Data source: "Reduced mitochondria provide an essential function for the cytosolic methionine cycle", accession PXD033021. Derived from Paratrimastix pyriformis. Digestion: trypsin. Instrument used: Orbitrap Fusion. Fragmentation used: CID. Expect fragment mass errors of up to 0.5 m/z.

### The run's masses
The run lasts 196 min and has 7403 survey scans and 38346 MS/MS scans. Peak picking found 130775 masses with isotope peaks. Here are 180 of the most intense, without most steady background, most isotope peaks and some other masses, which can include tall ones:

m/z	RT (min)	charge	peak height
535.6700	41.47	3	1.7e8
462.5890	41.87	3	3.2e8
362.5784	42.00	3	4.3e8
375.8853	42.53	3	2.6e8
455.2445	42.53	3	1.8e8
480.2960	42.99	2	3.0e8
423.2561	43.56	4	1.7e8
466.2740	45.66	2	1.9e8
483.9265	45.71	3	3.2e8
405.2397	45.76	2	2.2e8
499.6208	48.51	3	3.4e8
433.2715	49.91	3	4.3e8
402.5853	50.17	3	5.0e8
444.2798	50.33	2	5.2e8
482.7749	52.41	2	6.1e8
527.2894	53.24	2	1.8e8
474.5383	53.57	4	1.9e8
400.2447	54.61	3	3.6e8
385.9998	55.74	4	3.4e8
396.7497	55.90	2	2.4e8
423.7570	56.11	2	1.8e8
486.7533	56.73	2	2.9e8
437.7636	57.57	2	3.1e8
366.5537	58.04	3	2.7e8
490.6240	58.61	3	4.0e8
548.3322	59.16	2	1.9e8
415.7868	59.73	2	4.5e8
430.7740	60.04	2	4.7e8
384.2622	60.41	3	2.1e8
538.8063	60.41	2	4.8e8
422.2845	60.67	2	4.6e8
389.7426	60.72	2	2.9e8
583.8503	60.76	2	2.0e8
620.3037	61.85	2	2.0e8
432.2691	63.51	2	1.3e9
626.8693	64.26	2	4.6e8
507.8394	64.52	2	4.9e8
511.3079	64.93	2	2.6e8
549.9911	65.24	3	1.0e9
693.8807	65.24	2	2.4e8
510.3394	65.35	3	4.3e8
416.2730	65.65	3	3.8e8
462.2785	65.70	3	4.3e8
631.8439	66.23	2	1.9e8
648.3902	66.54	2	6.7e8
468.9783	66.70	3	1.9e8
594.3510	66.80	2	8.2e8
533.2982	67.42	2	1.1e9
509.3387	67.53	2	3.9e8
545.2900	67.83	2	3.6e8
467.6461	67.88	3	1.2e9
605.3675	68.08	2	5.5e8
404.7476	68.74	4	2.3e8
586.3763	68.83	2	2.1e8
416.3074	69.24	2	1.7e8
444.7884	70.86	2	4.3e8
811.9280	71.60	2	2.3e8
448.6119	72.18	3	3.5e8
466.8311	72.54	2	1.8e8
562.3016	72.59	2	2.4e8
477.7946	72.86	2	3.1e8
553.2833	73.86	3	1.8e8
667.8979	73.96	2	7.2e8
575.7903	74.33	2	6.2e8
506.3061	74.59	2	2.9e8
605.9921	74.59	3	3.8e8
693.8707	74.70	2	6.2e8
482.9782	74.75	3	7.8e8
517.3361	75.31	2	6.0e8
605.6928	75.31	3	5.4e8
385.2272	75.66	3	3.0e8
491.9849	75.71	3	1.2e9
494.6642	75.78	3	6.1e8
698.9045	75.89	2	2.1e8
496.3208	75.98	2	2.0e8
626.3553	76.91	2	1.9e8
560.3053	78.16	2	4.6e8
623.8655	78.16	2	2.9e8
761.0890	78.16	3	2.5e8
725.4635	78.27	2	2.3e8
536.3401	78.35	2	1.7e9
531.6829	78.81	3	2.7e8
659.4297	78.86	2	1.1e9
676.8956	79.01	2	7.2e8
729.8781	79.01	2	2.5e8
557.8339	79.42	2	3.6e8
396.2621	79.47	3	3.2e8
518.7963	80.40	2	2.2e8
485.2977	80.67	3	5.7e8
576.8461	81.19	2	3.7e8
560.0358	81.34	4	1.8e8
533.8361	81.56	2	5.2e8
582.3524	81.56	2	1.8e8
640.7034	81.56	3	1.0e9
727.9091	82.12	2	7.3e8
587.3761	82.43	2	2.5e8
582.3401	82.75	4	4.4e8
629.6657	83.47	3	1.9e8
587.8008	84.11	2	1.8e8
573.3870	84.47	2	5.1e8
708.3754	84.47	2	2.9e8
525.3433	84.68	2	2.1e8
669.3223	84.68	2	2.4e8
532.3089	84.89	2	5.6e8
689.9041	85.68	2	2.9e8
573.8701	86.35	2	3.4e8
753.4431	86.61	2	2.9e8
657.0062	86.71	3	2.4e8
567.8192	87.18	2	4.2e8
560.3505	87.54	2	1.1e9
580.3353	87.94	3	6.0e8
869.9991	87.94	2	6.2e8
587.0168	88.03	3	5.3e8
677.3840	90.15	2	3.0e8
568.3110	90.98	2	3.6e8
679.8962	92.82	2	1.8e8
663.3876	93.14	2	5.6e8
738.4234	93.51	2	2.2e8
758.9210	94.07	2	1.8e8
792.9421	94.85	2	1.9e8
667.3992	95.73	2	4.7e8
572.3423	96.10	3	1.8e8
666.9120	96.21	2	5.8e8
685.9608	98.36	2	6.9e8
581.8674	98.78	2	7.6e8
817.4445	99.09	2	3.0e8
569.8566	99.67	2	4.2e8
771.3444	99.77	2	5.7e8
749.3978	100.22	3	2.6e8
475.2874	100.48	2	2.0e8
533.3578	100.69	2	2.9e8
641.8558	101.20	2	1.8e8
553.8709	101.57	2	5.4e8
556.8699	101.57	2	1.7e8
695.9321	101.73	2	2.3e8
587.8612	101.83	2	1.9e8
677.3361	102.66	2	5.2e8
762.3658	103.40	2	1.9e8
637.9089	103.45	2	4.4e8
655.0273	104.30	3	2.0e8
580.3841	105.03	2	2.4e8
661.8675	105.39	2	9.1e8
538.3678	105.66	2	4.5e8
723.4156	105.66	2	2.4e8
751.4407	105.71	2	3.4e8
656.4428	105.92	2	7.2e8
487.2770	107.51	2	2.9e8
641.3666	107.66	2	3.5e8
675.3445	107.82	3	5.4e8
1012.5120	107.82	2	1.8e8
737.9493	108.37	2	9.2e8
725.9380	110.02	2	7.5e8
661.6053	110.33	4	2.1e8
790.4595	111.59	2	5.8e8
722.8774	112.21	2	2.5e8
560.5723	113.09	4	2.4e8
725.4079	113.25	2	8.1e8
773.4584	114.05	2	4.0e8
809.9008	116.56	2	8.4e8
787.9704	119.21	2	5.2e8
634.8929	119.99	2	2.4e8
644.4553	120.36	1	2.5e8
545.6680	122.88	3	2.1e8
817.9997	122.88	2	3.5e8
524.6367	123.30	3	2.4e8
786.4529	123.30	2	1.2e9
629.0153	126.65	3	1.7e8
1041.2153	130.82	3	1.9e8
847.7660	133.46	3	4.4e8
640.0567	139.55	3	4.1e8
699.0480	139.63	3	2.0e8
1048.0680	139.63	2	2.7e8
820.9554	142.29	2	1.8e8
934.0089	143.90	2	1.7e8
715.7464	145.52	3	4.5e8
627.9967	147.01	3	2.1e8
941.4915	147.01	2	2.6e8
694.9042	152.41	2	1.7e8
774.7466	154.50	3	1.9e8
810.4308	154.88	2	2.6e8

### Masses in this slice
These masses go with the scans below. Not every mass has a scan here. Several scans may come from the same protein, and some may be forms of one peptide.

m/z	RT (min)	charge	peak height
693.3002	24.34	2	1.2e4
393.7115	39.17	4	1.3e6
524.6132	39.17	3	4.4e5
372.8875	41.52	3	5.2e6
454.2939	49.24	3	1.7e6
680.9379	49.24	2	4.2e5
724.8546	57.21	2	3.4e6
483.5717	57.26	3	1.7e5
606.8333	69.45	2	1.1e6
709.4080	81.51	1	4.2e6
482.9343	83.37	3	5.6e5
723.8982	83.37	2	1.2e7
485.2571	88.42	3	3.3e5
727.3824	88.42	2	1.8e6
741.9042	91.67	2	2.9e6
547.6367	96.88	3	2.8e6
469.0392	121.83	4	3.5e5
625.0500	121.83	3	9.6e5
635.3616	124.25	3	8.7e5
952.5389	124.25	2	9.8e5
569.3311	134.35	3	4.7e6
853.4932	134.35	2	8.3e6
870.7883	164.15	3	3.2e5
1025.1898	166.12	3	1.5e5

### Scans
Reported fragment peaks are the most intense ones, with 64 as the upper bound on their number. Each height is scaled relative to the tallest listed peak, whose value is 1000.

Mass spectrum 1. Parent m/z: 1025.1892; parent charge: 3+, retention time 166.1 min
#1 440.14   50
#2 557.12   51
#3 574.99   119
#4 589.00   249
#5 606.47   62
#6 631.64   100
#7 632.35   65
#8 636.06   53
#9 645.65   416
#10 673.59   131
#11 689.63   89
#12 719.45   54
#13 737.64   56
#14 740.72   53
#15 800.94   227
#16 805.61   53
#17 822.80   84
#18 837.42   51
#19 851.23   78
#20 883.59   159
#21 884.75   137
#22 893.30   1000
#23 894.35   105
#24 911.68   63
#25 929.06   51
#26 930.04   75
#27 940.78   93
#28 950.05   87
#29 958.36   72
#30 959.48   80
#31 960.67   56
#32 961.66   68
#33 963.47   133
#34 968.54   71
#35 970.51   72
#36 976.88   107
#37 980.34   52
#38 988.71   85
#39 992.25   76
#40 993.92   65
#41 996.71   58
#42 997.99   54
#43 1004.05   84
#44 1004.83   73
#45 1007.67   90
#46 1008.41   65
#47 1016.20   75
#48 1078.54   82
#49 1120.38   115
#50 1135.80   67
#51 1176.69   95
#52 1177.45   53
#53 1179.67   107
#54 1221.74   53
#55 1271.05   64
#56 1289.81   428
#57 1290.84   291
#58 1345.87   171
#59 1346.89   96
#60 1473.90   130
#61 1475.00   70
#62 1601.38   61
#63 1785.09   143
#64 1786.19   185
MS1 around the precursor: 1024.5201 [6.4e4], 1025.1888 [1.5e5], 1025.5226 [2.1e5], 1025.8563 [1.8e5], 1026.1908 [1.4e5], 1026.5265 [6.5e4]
Best match: [TMT6plex]-ASMIGM[Oxidation]GPWIPSPGTPLGDPFLAQMTR (80%); else [TMT6plex]-ASM[Oxidation]IGMGPWIPSPGTPLGDPFLAQMTR (5%)
The peaks do not settle the modification site.
From: Hydrogenase maturase HydE (PAPYR_4383, M4QSW6)
Peak identities (best match):
m/z 606.47: y5
m/z 719.45: y6
m/z 1078.54: y9
m/z 1135.80: y10
m/z 1345.87: y12
m/z 673.59: y12++
m/z 800.94: y15++
m/z 1785.09: y17
m/z 893.30: y17++
m/z 1221.74: y23++
m/z 632.35: b4
m/z 689.63: b5
m/z 1176.69: b9
m/z 589.00: b9++
m/z 1289.81: b10
m/z 645.65: b10++
m/z 1473.90: b12
m/z 940.78: y18-H2O++
m/z 805.61: b14-H2O++
m/z 1290.84: b10 isotope
m/z 1346.89: y12 isotope
m/z 1475.00: b12 isotope
m/z 1786.19: y17 isotope

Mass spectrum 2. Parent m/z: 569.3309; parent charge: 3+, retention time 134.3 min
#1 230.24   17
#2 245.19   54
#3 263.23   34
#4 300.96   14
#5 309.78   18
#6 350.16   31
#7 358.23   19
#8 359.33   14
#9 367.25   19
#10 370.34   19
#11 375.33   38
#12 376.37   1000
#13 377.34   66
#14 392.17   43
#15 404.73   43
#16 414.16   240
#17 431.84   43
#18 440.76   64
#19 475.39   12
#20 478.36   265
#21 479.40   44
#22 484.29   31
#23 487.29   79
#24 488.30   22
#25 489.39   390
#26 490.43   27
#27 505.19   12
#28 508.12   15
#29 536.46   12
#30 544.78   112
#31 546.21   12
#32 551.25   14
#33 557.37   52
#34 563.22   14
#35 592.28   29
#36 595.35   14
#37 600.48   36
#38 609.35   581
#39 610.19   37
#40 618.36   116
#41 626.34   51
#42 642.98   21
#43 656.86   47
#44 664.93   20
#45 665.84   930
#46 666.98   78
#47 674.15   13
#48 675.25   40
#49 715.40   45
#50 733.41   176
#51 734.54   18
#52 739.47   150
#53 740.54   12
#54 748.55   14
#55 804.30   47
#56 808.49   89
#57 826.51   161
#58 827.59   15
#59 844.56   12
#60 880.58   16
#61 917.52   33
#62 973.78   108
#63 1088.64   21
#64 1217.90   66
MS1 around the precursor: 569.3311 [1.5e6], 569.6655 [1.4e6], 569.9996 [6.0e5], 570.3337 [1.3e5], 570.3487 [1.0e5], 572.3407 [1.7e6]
Best match: [TMT6plex]-AIPDLSFDELK[TMT6plex] (99%)
From: Hydrogenase maturase HydE (PAPYR_4383, M4QSW6)
Peak identities:
m/z 376.37: y1
m/z 489.39: y2
m/z 245.19: y2++
m/z 618.36: y3
m/z 733.41: y4
m/z 440.76: y5++
m/z 484.29: y6++
m/z 626.34: b4
m/z 739.47: b5
m/z 826.51: b6
m/z 973.78: b7
m/z 487.29: b7++
m/z 1088.64: b8
m/z 544.78: b8++
m/z 609.35: b9++
m/z 665.84: b10++
m/z 715.40: y4-H2O
m/z 431.84: y5-H2O++
m/z 808.49: b6-H2O
m/z 404.73: b6-H2O++
m/z 478.36: b7-H2O++
m/z 656.86: b10-H2O++
m/z 414.16: b2 or b6++
m/z 377.34: y1 isotope
m/z 490.43: y2 isotope
m/z 734.54: y4 isotope
m/z 740.54: b5 isotope
m/z 827.59: b6 isotope

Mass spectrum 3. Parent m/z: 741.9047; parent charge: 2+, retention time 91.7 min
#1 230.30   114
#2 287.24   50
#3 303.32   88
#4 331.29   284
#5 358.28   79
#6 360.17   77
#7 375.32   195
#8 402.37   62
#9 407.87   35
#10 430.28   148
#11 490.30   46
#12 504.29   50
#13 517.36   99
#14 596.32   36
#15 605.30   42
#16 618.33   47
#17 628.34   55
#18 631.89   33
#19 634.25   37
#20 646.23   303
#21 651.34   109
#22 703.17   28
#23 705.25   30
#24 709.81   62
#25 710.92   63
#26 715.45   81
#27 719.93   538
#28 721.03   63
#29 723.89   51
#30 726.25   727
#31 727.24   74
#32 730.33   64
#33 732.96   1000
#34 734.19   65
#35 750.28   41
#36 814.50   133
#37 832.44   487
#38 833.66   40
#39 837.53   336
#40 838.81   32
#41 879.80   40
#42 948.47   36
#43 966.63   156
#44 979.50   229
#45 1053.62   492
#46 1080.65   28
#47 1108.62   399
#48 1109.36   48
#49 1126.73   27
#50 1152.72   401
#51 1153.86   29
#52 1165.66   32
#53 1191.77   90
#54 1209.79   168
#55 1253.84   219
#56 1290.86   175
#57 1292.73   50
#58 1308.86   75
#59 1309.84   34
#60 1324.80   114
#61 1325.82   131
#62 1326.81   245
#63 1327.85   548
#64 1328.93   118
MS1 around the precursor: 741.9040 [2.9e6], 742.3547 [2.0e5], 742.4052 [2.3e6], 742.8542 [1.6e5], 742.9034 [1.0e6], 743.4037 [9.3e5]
Best match: [TMT6plex]-TVSESVFETVR (99%)
From: Uncharacterized protein (PAPYR_8357, A0ABQ8UE69)
Peak identities:
m/z 375.32: y3
m/z 504.29: y4
m/z 651.34: y5
m/z 837.53: y7
m/z 966.63: y8
m/z 1053.62: y9
m/z 1152.72: y10
m/z 331.29: b1
m/z 430.28: b2
m/z 517.36: b3
m/z 646.23: b4
m/z 832.44: b6
m/z 979.50: b7
m/z 1108.62: b8
m/z 1209.79: b9
m/z 1308.86: b10
m/z 358.28: y3-NH3
m/z 948.47: y8-H2O
m/z 628.34: b4-H2O
m/z 715.45: b5-H2O
m/z 814.50: b6-H2O
m/z 1191.77: b9-H2O
m/z 1290.86: b10-H2O
m/z 303.32: a1
m/z 402.37: a2
m/z 618.33: a4
m/z 1080.65: a8
m/z 732.96: precursor-H2O++
m/z 1153.86: y10 isotope
m/z 1309.84: b10 isotope

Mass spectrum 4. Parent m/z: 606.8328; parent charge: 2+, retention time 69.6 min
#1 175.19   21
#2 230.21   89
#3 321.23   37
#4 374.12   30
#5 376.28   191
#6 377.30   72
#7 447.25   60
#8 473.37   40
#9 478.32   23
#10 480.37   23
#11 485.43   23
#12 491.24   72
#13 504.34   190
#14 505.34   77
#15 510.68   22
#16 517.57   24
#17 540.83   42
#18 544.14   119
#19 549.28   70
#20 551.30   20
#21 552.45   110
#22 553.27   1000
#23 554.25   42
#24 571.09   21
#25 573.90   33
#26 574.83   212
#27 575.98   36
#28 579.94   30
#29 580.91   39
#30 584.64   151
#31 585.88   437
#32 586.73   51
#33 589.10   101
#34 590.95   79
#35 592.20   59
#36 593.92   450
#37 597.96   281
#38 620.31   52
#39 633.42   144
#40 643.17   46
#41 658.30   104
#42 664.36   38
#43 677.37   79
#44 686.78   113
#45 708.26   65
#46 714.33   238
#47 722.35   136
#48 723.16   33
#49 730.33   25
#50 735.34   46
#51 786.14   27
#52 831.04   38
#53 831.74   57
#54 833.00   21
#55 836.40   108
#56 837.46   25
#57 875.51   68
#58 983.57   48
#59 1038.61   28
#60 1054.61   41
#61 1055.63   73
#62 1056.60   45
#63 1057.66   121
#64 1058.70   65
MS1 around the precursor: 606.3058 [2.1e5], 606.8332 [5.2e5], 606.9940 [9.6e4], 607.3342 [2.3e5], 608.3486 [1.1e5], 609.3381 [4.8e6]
Best match: [TMT6plex]-FTAAGPTYR (90%)
From: Uncharacterized protein (PAPYR_6407, A0ABQ8UFF9)
Peak identities:
m/z 175.19: y1
m/z 664.36: y6
m/z 735.34: y7
m/z 836.40: y8
m/z 478.32: b2
m/z 549.28: b3
m/z 620.31: b4
m/z 677.37: b5
m/z 875.51: b7
m/z 1038.61: b8
m/z 321.23: y2-NH3
m/z 597.96: precursor-H2O++
m/z 837.46: y8 isotope

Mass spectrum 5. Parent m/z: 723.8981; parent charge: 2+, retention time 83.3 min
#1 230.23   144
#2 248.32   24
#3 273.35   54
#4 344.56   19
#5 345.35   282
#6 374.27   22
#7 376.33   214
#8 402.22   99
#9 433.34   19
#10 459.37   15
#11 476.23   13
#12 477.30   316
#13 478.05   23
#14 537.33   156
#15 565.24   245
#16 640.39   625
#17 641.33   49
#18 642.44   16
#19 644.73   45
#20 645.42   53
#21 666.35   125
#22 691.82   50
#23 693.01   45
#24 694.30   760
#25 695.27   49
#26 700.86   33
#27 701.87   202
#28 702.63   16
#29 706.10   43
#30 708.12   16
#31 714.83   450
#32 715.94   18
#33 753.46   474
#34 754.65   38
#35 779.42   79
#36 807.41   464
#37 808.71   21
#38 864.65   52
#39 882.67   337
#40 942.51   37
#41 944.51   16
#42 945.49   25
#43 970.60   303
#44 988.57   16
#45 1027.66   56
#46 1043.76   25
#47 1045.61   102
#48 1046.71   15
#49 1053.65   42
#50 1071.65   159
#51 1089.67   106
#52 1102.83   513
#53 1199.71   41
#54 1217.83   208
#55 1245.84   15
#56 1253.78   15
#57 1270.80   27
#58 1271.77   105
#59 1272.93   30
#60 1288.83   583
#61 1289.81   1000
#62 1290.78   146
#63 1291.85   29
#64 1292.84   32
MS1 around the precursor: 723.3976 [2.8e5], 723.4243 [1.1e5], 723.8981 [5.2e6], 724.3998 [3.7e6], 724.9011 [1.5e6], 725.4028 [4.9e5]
Best match: [TMT6plex]-DGYEIYTK[TMT6plex] (99%)
From: Hydrogenase maturase HydE (PAPYR_4383, M4QSW6)
Peak identities:
m/z 376.33: y1
m/z 477.30: y2
m/z 640.39: y3
m/z 753.46: y4
m/z 882.67: y5
m/z 1045.61: y6
m/z 1102.83: y7
m/z 345.35: b1
m/z 402.22: b2
m/z 565.24: b3
m/z 694.30: b4
m/z 807.41: b5
m/z 970.60: b6
m/z 1071.65: b7
m/z 459.37: y2-H2O
m/z 864.65: y5-H2O
m/z 1027.66: y6-H2O
m/z 1053.65: b7-H2O
m/z 374.27: a2
m/z 537.33: a3
m/z 666.35: a4
m/z 779.42: a5
m/z 942.51: a6
m/z 714.83: precursor-H2O++
m/z 641.33: y3 isotope
m/z 695.27: b4 isotope
m/z 754.65: y4 isotope
m/z 1046.71: y6 isotope

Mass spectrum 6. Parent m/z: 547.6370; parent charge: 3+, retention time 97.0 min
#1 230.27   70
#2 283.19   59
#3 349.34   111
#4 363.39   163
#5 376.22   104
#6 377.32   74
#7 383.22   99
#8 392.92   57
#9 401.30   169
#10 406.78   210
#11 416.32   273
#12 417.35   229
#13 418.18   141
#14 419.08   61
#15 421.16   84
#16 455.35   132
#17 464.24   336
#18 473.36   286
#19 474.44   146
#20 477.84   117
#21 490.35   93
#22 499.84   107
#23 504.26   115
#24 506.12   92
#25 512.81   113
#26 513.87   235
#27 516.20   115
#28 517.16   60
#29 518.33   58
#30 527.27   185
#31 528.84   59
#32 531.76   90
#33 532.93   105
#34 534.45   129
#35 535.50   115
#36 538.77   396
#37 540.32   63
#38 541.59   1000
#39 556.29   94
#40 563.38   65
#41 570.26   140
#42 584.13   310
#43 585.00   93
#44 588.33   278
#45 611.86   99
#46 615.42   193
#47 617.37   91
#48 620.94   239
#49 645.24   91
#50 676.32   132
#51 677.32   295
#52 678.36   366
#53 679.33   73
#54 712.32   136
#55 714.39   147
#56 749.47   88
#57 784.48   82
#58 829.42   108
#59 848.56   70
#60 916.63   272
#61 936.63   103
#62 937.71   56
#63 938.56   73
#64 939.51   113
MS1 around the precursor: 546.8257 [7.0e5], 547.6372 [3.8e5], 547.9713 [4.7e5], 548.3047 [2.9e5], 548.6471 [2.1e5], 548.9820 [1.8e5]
Best match: [TMT6plex]-WTAHSDVVDIIR (99%)
From: Uncharacterized protein (PAPYR_8357, A0ABQ8UE69)
Peak identities:
m/z 401.30: y3
m/z 516.20: y4
m/z 615.42: y5
m/z 714.39: y6
m/z 829.42: y7
m/z 916.63: y8
m/z 527.27: y9++
m/z 416.32: b1
m/z 588.33: b3
m/z 363.39: b4++
m/z 464.24: b6++
m/z 513.87: b7++
m/z 620.94: b9++
m/z 677.32: b10++
m/z 455.35: b6-H2O++
m/z 611.86: b9-H2O++
m/z 784.48: a5
m/z 541.59: precursor-H2O+++

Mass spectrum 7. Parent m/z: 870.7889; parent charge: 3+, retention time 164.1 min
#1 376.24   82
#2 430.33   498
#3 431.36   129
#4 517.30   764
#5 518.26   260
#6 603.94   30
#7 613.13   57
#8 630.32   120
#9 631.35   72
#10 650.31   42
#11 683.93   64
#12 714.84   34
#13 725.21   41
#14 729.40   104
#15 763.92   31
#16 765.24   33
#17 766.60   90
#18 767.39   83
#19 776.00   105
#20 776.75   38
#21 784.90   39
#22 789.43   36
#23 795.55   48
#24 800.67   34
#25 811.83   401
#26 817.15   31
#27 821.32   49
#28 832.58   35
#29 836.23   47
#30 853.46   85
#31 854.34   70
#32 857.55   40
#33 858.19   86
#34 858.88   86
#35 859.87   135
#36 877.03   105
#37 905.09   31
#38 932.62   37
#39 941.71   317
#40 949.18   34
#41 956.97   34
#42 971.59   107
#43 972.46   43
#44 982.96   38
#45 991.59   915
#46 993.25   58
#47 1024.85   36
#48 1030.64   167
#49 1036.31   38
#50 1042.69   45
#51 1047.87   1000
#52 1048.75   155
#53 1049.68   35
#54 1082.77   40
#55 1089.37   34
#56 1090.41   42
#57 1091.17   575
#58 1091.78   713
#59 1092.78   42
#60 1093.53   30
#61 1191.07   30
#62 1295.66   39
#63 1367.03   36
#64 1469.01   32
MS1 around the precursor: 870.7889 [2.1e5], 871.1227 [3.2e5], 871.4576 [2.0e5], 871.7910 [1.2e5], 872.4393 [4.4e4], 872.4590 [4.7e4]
Best match: [TMT6plex]-IVC[Carbamidomethyl]YDVNMAATTALEVISPTGR (99%)
From: Hydrogenase maturase HydE (PAPYR_4383, M4QSW6)
Peak identities:
m/z 430.33: y4
m/z 517.30: y5
m/z 630.32: y6
m/z 729.40: y7
m/z 971.59: y9
m/z 1042.69: y10
m/z 1295.66: b9
m/z 784.90: b12++
m/z 877.03: b14++
m/z 941.71: b15++
m/z 1047.87: b17++
m/z 1091.17: b18++
m/z 776.00: b12-H2O++
m/z 811.83: b13-H2O++
m/z 932.62: b15-H2O++
m/z 431.36: y4 isotope
m/z 518.26: y5 isotope
m/z 972.46: y9 isotope

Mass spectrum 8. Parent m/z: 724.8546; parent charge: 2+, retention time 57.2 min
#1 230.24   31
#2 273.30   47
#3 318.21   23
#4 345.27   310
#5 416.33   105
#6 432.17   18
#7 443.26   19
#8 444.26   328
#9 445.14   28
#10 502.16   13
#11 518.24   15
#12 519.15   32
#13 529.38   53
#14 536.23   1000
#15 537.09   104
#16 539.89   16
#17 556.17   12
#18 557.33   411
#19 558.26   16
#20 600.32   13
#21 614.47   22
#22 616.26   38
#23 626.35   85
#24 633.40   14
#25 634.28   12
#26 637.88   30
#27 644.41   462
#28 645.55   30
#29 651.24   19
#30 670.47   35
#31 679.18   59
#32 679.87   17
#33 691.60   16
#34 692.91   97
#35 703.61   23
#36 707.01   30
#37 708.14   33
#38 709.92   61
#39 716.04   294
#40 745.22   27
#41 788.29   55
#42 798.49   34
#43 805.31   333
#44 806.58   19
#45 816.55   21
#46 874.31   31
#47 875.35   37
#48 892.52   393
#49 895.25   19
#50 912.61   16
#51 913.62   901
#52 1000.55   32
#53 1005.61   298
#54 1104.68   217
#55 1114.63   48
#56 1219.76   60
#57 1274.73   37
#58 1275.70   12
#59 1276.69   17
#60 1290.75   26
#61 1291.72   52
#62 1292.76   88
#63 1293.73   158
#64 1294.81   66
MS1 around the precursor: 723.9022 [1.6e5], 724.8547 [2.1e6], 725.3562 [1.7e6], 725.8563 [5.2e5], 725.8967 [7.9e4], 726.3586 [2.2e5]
Best match: [TMT6plex]-DVISPGDSNC[Carbamidomethyl]R (99%)
From: Uncharacterized protein (PAPYR_8357, A0ABQ8UE69)
Peak identities:
m/z 536.23: y4
m/z 708.14: y6
m/z 805.31: y7
m/z 892.52: y8
m/z 1005.61: y9
m/z 1104.68: y10
m/z 345.27: b1
m/z 444.26: b2
m/z 557.33: b3
m/z 644.41: b4
m/z 798.49: b6
m/z 913.62: b7
m/z 1000.55: b8
m/z 1114.63: b9
m/z 1274.73: b10
m/z 318.21: y2-NH3
m/z 519.15: y4-NH3
m/z 788.29: y7-NH3
m/z 874.31: y8-H2O
m/z 875.35: y8-NH3
m/z 626.35: b4-H2O
m/z 416.33: a2
m/z 529.38: a3
m/z 716.04: precursor-H2O++
m/z 445.14: b2 isotope
m/z 537.09: y4 isotope
m/z 558.26: b3 isotope
m/z 645.55: b4 isotope
m/z 1275.70: b10 isotope

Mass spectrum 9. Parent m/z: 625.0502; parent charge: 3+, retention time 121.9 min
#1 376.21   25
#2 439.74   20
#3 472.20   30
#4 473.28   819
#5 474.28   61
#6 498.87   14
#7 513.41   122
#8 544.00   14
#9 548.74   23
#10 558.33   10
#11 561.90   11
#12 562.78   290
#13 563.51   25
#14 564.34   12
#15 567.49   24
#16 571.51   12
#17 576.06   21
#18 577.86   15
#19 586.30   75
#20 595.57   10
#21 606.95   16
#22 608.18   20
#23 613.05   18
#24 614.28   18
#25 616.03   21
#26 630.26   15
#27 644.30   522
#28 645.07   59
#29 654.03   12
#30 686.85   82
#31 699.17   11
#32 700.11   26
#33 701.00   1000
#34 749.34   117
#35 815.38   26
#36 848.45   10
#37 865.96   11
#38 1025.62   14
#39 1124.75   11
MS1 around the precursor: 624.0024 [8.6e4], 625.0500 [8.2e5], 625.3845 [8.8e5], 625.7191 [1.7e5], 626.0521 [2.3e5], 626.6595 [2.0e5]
Best match: [TMT6plex]-HSLPTIFVYIPK[TMT6plex] (99%)
From: Uncharacterized protein (PAPYR_7266, A0ABQ8UIT2)
Peak identities:
m/z 376.21: y1
m/z 473.28: y2
m/z 586.30: y3
m/z 567.49: b3
m/z 439.74: b6++
m/z 513.41: b7++
m/z 562.78: b8++
m/z 644.30: b9++
m/z 701.00: b10++
m/z 749.34: y4 or b11++
m/z 474.28: y2 isotope

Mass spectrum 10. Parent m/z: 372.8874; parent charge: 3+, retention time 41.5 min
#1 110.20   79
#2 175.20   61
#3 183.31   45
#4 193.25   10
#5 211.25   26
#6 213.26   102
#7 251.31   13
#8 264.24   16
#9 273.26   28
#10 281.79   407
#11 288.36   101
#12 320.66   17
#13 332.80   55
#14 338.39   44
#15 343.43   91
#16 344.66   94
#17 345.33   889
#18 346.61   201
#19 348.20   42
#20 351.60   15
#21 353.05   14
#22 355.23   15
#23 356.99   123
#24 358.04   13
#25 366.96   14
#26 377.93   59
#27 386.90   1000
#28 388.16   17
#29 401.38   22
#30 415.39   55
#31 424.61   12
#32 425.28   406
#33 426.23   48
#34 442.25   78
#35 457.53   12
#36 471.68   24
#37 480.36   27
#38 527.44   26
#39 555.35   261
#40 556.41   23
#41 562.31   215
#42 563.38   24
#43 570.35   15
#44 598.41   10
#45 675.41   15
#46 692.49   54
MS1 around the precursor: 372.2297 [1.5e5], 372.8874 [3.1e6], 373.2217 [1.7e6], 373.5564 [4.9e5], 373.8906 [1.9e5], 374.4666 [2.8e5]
Best match: [TMT6plex]-DPLHHLR (99%)
From: Hydrogenase maturase HydE (PAPYR_4383, M4QSW6)
Peak identities:
m/z 175.20: y1
m/z 288.36: y2
m/z 425.28: y3
m/z 213.26: y3++
m/z 562.31: y4
m/z 281.79: y4++
m/z 675.41: y5
m/z 386.90: y6++
m/z 345.33: b1
m/z 442.25: b2
m/z 555.35: b3
m/z 692.49: b4
m/z 346.61: b4++
m/z 415.39: b5++
m/z 527.44: a3
m/z 110.20: immonium H
m/z 426.23: y3 isotope
m/z 556.41: b3 isotope
m/z 563.38: y4 isotope

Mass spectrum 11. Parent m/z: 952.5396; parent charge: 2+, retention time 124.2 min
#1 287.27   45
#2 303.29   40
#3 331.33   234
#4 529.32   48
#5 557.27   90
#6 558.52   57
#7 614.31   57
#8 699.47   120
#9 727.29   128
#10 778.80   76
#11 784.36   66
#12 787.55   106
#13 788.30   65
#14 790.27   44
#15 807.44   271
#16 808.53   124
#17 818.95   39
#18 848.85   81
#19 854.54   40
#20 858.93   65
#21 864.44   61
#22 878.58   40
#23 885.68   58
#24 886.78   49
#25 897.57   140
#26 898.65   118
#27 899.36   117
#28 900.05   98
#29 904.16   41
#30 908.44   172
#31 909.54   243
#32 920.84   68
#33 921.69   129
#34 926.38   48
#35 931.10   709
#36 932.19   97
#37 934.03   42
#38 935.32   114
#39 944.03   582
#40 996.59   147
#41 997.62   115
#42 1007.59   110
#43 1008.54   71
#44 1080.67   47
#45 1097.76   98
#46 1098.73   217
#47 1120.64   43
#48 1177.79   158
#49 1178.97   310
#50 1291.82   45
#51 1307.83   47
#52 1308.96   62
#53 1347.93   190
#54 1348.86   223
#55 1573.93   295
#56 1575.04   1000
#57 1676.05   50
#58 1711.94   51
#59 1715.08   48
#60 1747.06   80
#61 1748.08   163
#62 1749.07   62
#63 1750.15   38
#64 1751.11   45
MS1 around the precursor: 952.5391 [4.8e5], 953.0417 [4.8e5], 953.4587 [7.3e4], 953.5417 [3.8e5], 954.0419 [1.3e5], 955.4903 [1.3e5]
Best match: [TMT6plex]-TPEGLGLVTPLTTGYR (99%)
From: Uncharacterized protein (PAPYR_7266, A0ABQ8UIT2)
Peak identities:
m/z 807.44: y7
m/z 908.44: y8
m/z 1007.59: y9
m/z 1120.64: y10
m/z 1177.79: y11
m/z 1347.93: y13
m/z 1573.93: y15
m/z 787.55: y15++
m/z 331.33: b1
m/z 557.27: b3
m/z 614.31: b4
m/z 727.29: b5
m/z 784.36: b6
m/z 897.57: b7
m/z 996.59: b8
m/z 1097.76: b9
m/z 1307.83: b11
m/z 1080.67: b9-NH3
m/z 1711.94: b15-H2O
m/z 303.29: a1
m/z 529.32: a3
m/z 699.47: a5
m/z 944.03: precursor-H2O++
m/z 808.53: y7 isotope
m/z 997.62: b8 isotope
m/z 1008.54: y9 isotope

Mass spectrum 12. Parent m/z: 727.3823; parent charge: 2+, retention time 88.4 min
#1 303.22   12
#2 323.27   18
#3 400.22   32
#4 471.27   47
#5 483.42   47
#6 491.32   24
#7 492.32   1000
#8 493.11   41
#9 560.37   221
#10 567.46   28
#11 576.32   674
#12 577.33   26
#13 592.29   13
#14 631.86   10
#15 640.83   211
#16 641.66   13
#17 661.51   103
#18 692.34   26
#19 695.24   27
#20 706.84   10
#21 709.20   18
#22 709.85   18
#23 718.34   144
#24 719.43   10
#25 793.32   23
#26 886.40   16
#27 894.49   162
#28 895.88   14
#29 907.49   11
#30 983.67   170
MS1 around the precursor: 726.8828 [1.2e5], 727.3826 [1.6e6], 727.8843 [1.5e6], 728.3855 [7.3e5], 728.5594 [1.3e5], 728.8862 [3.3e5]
Best match: [Acetyl]-MEPAPPQTPSK[TMT6plex] (99%)
From: Uncharacterized protein (PAPYR_7266, A0ABQ8UIT2)
Peak identities:
m/z 560.37: y3
m/z 661.51: y4
m/z 983.67: y7
m/z 492.32: y7++
m/z 576.32: y9++
m/z 640.83: y10++
m/z 400.22: b3
m/z 471.27: b4
m/z 793.32: b7
m/z 894.49: b8
m/z 483.42: y7-H2O++
m/z 567.46: y9-H2O++
m/z 718.34: precursor-H2O++

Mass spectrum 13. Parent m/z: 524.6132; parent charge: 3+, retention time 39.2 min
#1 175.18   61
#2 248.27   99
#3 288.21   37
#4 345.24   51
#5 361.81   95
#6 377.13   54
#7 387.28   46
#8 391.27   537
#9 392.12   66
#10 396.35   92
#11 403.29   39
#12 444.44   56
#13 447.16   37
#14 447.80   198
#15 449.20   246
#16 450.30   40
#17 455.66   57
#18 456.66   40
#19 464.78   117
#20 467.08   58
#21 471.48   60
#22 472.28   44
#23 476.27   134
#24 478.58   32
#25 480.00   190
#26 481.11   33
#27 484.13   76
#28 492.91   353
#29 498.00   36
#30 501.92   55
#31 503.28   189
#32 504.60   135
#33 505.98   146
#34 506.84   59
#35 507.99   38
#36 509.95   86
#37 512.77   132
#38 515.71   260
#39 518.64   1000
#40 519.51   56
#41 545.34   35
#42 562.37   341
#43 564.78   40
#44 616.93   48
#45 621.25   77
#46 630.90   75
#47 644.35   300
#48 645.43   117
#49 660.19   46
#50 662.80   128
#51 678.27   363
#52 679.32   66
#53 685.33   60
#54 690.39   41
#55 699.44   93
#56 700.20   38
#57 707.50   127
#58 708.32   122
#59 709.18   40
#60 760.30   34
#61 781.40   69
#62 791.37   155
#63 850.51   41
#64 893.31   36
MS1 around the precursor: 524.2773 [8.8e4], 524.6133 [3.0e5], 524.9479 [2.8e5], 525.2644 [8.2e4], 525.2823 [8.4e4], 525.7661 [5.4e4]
Best match: [TMT6plex]-DVTVHLGGDHHR (99%)
From: Uncharacterized protein (PAPYR_7266, A0ABQ8UIT2)
Peak identities:
m/z 175.18: y1
m/z 449.20: y3
m/z 621.25: y5
m/z 678.27: y6
m/z 791.37: y7
m/z 396.35: y7++
m/z 464.78: y8++
m/z 564.78: y10++
m/z 345.24: b1
m/z 444.44: b2
m/z 545.34: b3
m/z 644.35: b4
m/z 781.40: b5
m/z 391.27: b5++
m/z 447.80: b6++
m/z 476.27: b7++
m/z 504.60: b8++
m/z 562.37: b9++
m/z 630.90: b10++
m/z 699.44: b11++
m/z 518.64: precursor-H2O+++
m/z 450.30: y3 isotope
m/z 645.43: b4 isotope
m/z 679.32: y6 isotope

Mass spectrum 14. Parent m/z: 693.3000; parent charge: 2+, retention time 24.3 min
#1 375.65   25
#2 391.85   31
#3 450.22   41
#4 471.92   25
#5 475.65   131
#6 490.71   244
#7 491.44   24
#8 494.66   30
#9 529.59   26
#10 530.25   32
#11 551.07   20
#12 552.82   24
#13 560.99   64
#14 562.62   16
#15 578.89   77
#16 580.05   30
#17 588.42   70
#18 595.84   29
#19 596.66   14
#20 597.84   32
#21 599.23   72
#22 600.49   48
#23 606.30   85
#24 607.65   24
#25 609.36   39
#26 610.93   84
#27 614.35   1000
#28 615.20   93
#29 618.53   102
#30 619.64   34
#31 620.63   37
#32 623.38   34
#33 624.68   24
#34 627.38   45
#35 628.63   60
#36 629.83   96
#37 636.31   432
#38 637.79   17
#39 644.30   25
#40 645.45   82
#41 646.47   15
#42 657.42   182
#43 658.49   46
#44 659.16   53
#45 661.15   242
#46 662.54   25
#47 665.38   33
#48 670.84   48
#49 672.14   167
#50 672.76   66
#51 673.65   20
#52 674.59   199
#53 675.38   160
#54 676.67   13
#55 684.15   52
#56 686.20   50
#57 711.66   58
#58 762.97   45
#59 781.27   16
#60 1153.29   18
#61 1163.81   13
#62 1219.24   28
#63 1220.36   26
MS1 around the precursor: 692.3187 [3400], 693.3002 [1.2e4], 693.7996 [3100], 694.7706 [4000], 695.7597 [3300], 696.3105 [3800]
Best match: no confident match

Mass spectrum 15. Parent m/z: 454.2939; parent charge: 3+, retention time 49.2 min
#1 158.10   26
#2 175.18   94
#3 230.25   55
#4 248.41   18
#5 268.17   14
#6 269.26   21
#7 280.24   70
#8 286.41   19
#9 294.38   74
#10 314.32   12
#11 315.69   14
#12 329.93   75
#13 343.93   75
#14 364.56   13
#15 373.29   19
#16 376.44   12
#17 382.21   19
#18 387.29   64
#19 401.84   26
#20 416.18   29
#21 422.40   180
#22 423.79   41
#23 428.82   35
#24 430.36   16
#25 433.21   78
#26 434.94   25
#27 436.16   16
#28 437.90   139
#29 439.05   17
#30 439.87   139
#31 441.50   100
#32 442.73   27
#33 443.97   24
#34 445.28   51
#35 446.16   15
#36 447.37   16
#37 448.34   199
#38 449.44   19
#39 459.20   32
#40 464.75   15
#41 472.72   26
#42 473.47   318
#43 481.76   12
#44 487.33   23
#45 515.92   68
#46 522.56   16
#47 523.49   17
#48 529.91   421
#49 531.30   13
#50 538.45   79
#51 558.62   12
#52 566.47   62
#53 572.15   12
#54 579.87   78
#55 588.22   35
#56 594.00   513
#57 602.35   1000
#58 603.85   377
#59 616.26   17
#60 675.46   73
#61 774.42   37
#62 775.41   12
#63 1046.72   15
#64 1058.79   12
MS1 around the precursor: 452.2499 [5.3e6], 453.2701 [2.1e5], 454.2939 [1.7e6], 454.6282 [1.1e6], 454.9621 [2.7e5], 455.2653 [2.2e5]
Best match: [TMT6plex]-K[TMT6plex]VSTALQR (99%)
From: Uncharacterized protein (PAPYR_7266, A0ABQ8UIT2)
Peak identities:
m/z 175.18: y1
m/z 416.18: y3
m/z 487.33: y4
m/z 588.22: y5
m/z 675.46: y6
m/z 774.42: y7
m/z 343.93: b2++
m/z 387.29: b3++
m/z 437.90: b4++
m/z 473.47: b5++
m/z 529.91: b6++
m/z 594.00: b7++
m/z 158.10: y1-NH3
m/z 428.82: b4-H2O++
m/z 448.34: precursor-H2O+++
m/z 775.41: y7 isotope

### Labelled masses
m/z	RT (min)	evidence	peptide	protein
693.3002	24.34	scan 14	unknown	-
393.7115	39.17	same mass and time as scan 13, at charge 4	[TMT6plex]-DVTVHLGGDHHR	Uncharacterized protein (A0ABQ8UIT2)
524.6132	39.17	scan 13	[TMT6plex]-DVTVHLGGDHHR	Uncharacterized protein (A0ABQ8UIT2)
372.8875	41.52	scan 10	[TMT6plex]-DPLHHLR	Hydrogenase maturase HydE (M4QSW6)
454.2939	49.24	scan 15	[TMT6plex]-K[TMT6plex]VSTALQR	Uncharacterized protein (A0ABQ8UIT2)
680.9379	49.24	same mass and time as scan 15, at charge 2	[TMT6plex]-K[TMT6plex]VSTALQR	Uncharacterized protein (A0ABQ8UIT2)
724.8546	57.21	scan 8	[TMT6plex]-DVISPGDSNC[Carbamidomethyl]R	Uncharacterized protein (A0ABQ8UE69)
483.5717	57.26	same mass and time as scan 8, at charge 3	[TMT6plex]-DVISPGDSNC[Carbamidomethyl]R	Uncharacterized protein (A0ABQ8UE69)
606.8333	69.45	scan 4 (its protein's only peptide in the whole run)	[TMT6plex]-FTAAGPTYR	Uncharacterized protein (A0ABQ8UFF9) (rests on one peptide)
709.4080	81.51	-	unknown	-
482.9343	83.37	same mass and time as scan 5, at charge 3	[TMT6plex]-DGYEIYTK[TMT6plex]	Hydrogenase maturase HydE (M4QSW6)
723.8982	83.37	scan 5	[TMT6plex]-DGYEIYTK[TMT6plex]	Hydrogenase maturase HydE (M4QSW6)
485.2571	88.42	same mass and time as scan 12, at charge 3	[Acetyl]-MEPAPPQTPSK[TMT6plex]	Uncharacterized protein (A0ABQ8UIT2)
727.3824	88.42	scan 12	[Acetyl]-MEPAPPQTPSK[TMT6plex]	Uncharacterized protein (A0ABQ8UIT2)
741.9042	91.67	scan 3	[TMT6plex]-TVSESVFETVR	Uncharacterized protein (A0ABQ8UE69)
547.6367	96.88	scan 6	[TMT6plex]-WTAHSDVVDIIR	Uncharacterized protein (A0ABQ8UE69)
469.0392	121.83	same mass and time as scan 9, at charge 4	[TMT6plex]-HSLPTIFVYIPK[TMT6plex]	Uncharacterized protein (A0ABQ8UIT2)
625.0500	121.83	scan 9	[TMT6plex]-HSLPTIFVYIPK[TMT6plex]	Uncharacterized protein (A0ABQ8UIT2)
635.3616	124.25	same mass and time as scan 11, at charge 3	[TMT6plex]-TPEGLGLVTPLTTGYR	Uncharacterized protein (A0ABQ8UIT2)
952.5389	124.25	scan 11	[TMT6plex]-TPEGLGLVTPLTTGYR	Uncharacterized protein (A0ABQ8UIT2)
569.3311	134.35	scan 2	[TMT6plex]-AIPDLSFDELK[TMT6plex]	Hydrogenase maturase HydE (M4QSW6)
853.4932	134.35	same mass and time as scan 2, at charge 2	[TMT6plex]-AIPDLSFDELK[TMT6plex]	Hydrogenase maturase HydE (M4QSW6)
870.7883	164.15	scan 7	[TMT6plex]-IVC[Carbamidomethyl]YDVNMAATTALEVISPTGR	Hydrogenase maturase HydE (M4QSW6)
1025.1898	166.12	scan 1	[TMT6plex]-ASMIGM[Oxidation]GPWIPSPGTPLGDPFLAQMTR (site uncertain)	Hydrogenase maturase HydE (M4QSW6)

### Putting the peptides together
- Scans 1, 2, 5, 7 and 10: 5 peptides of Hydrogenase maturase HydE (PAPYR_4383, M4QSW6). These scans cover residues 68-78, 284-310, 346-367, 389-396 and 435-441 of its 458 residues.
- Scans 3, 6 and 8: 3 peptides of Uncharacterized protein (PAPYR_8357, A0ABQ8UE69). These scans cover residues 248-259, 315-325 and 330-340 of its 1000 residues.
- Scans 9, 11, 12, 13 and 15: 5 peptides of Uncharacterized protein (PAPYR_7266, A0ABQ8UIT2). These scans cover residues 1-11, 81-92, 105-116, 294-301 and 530-545 of its 1011 residues.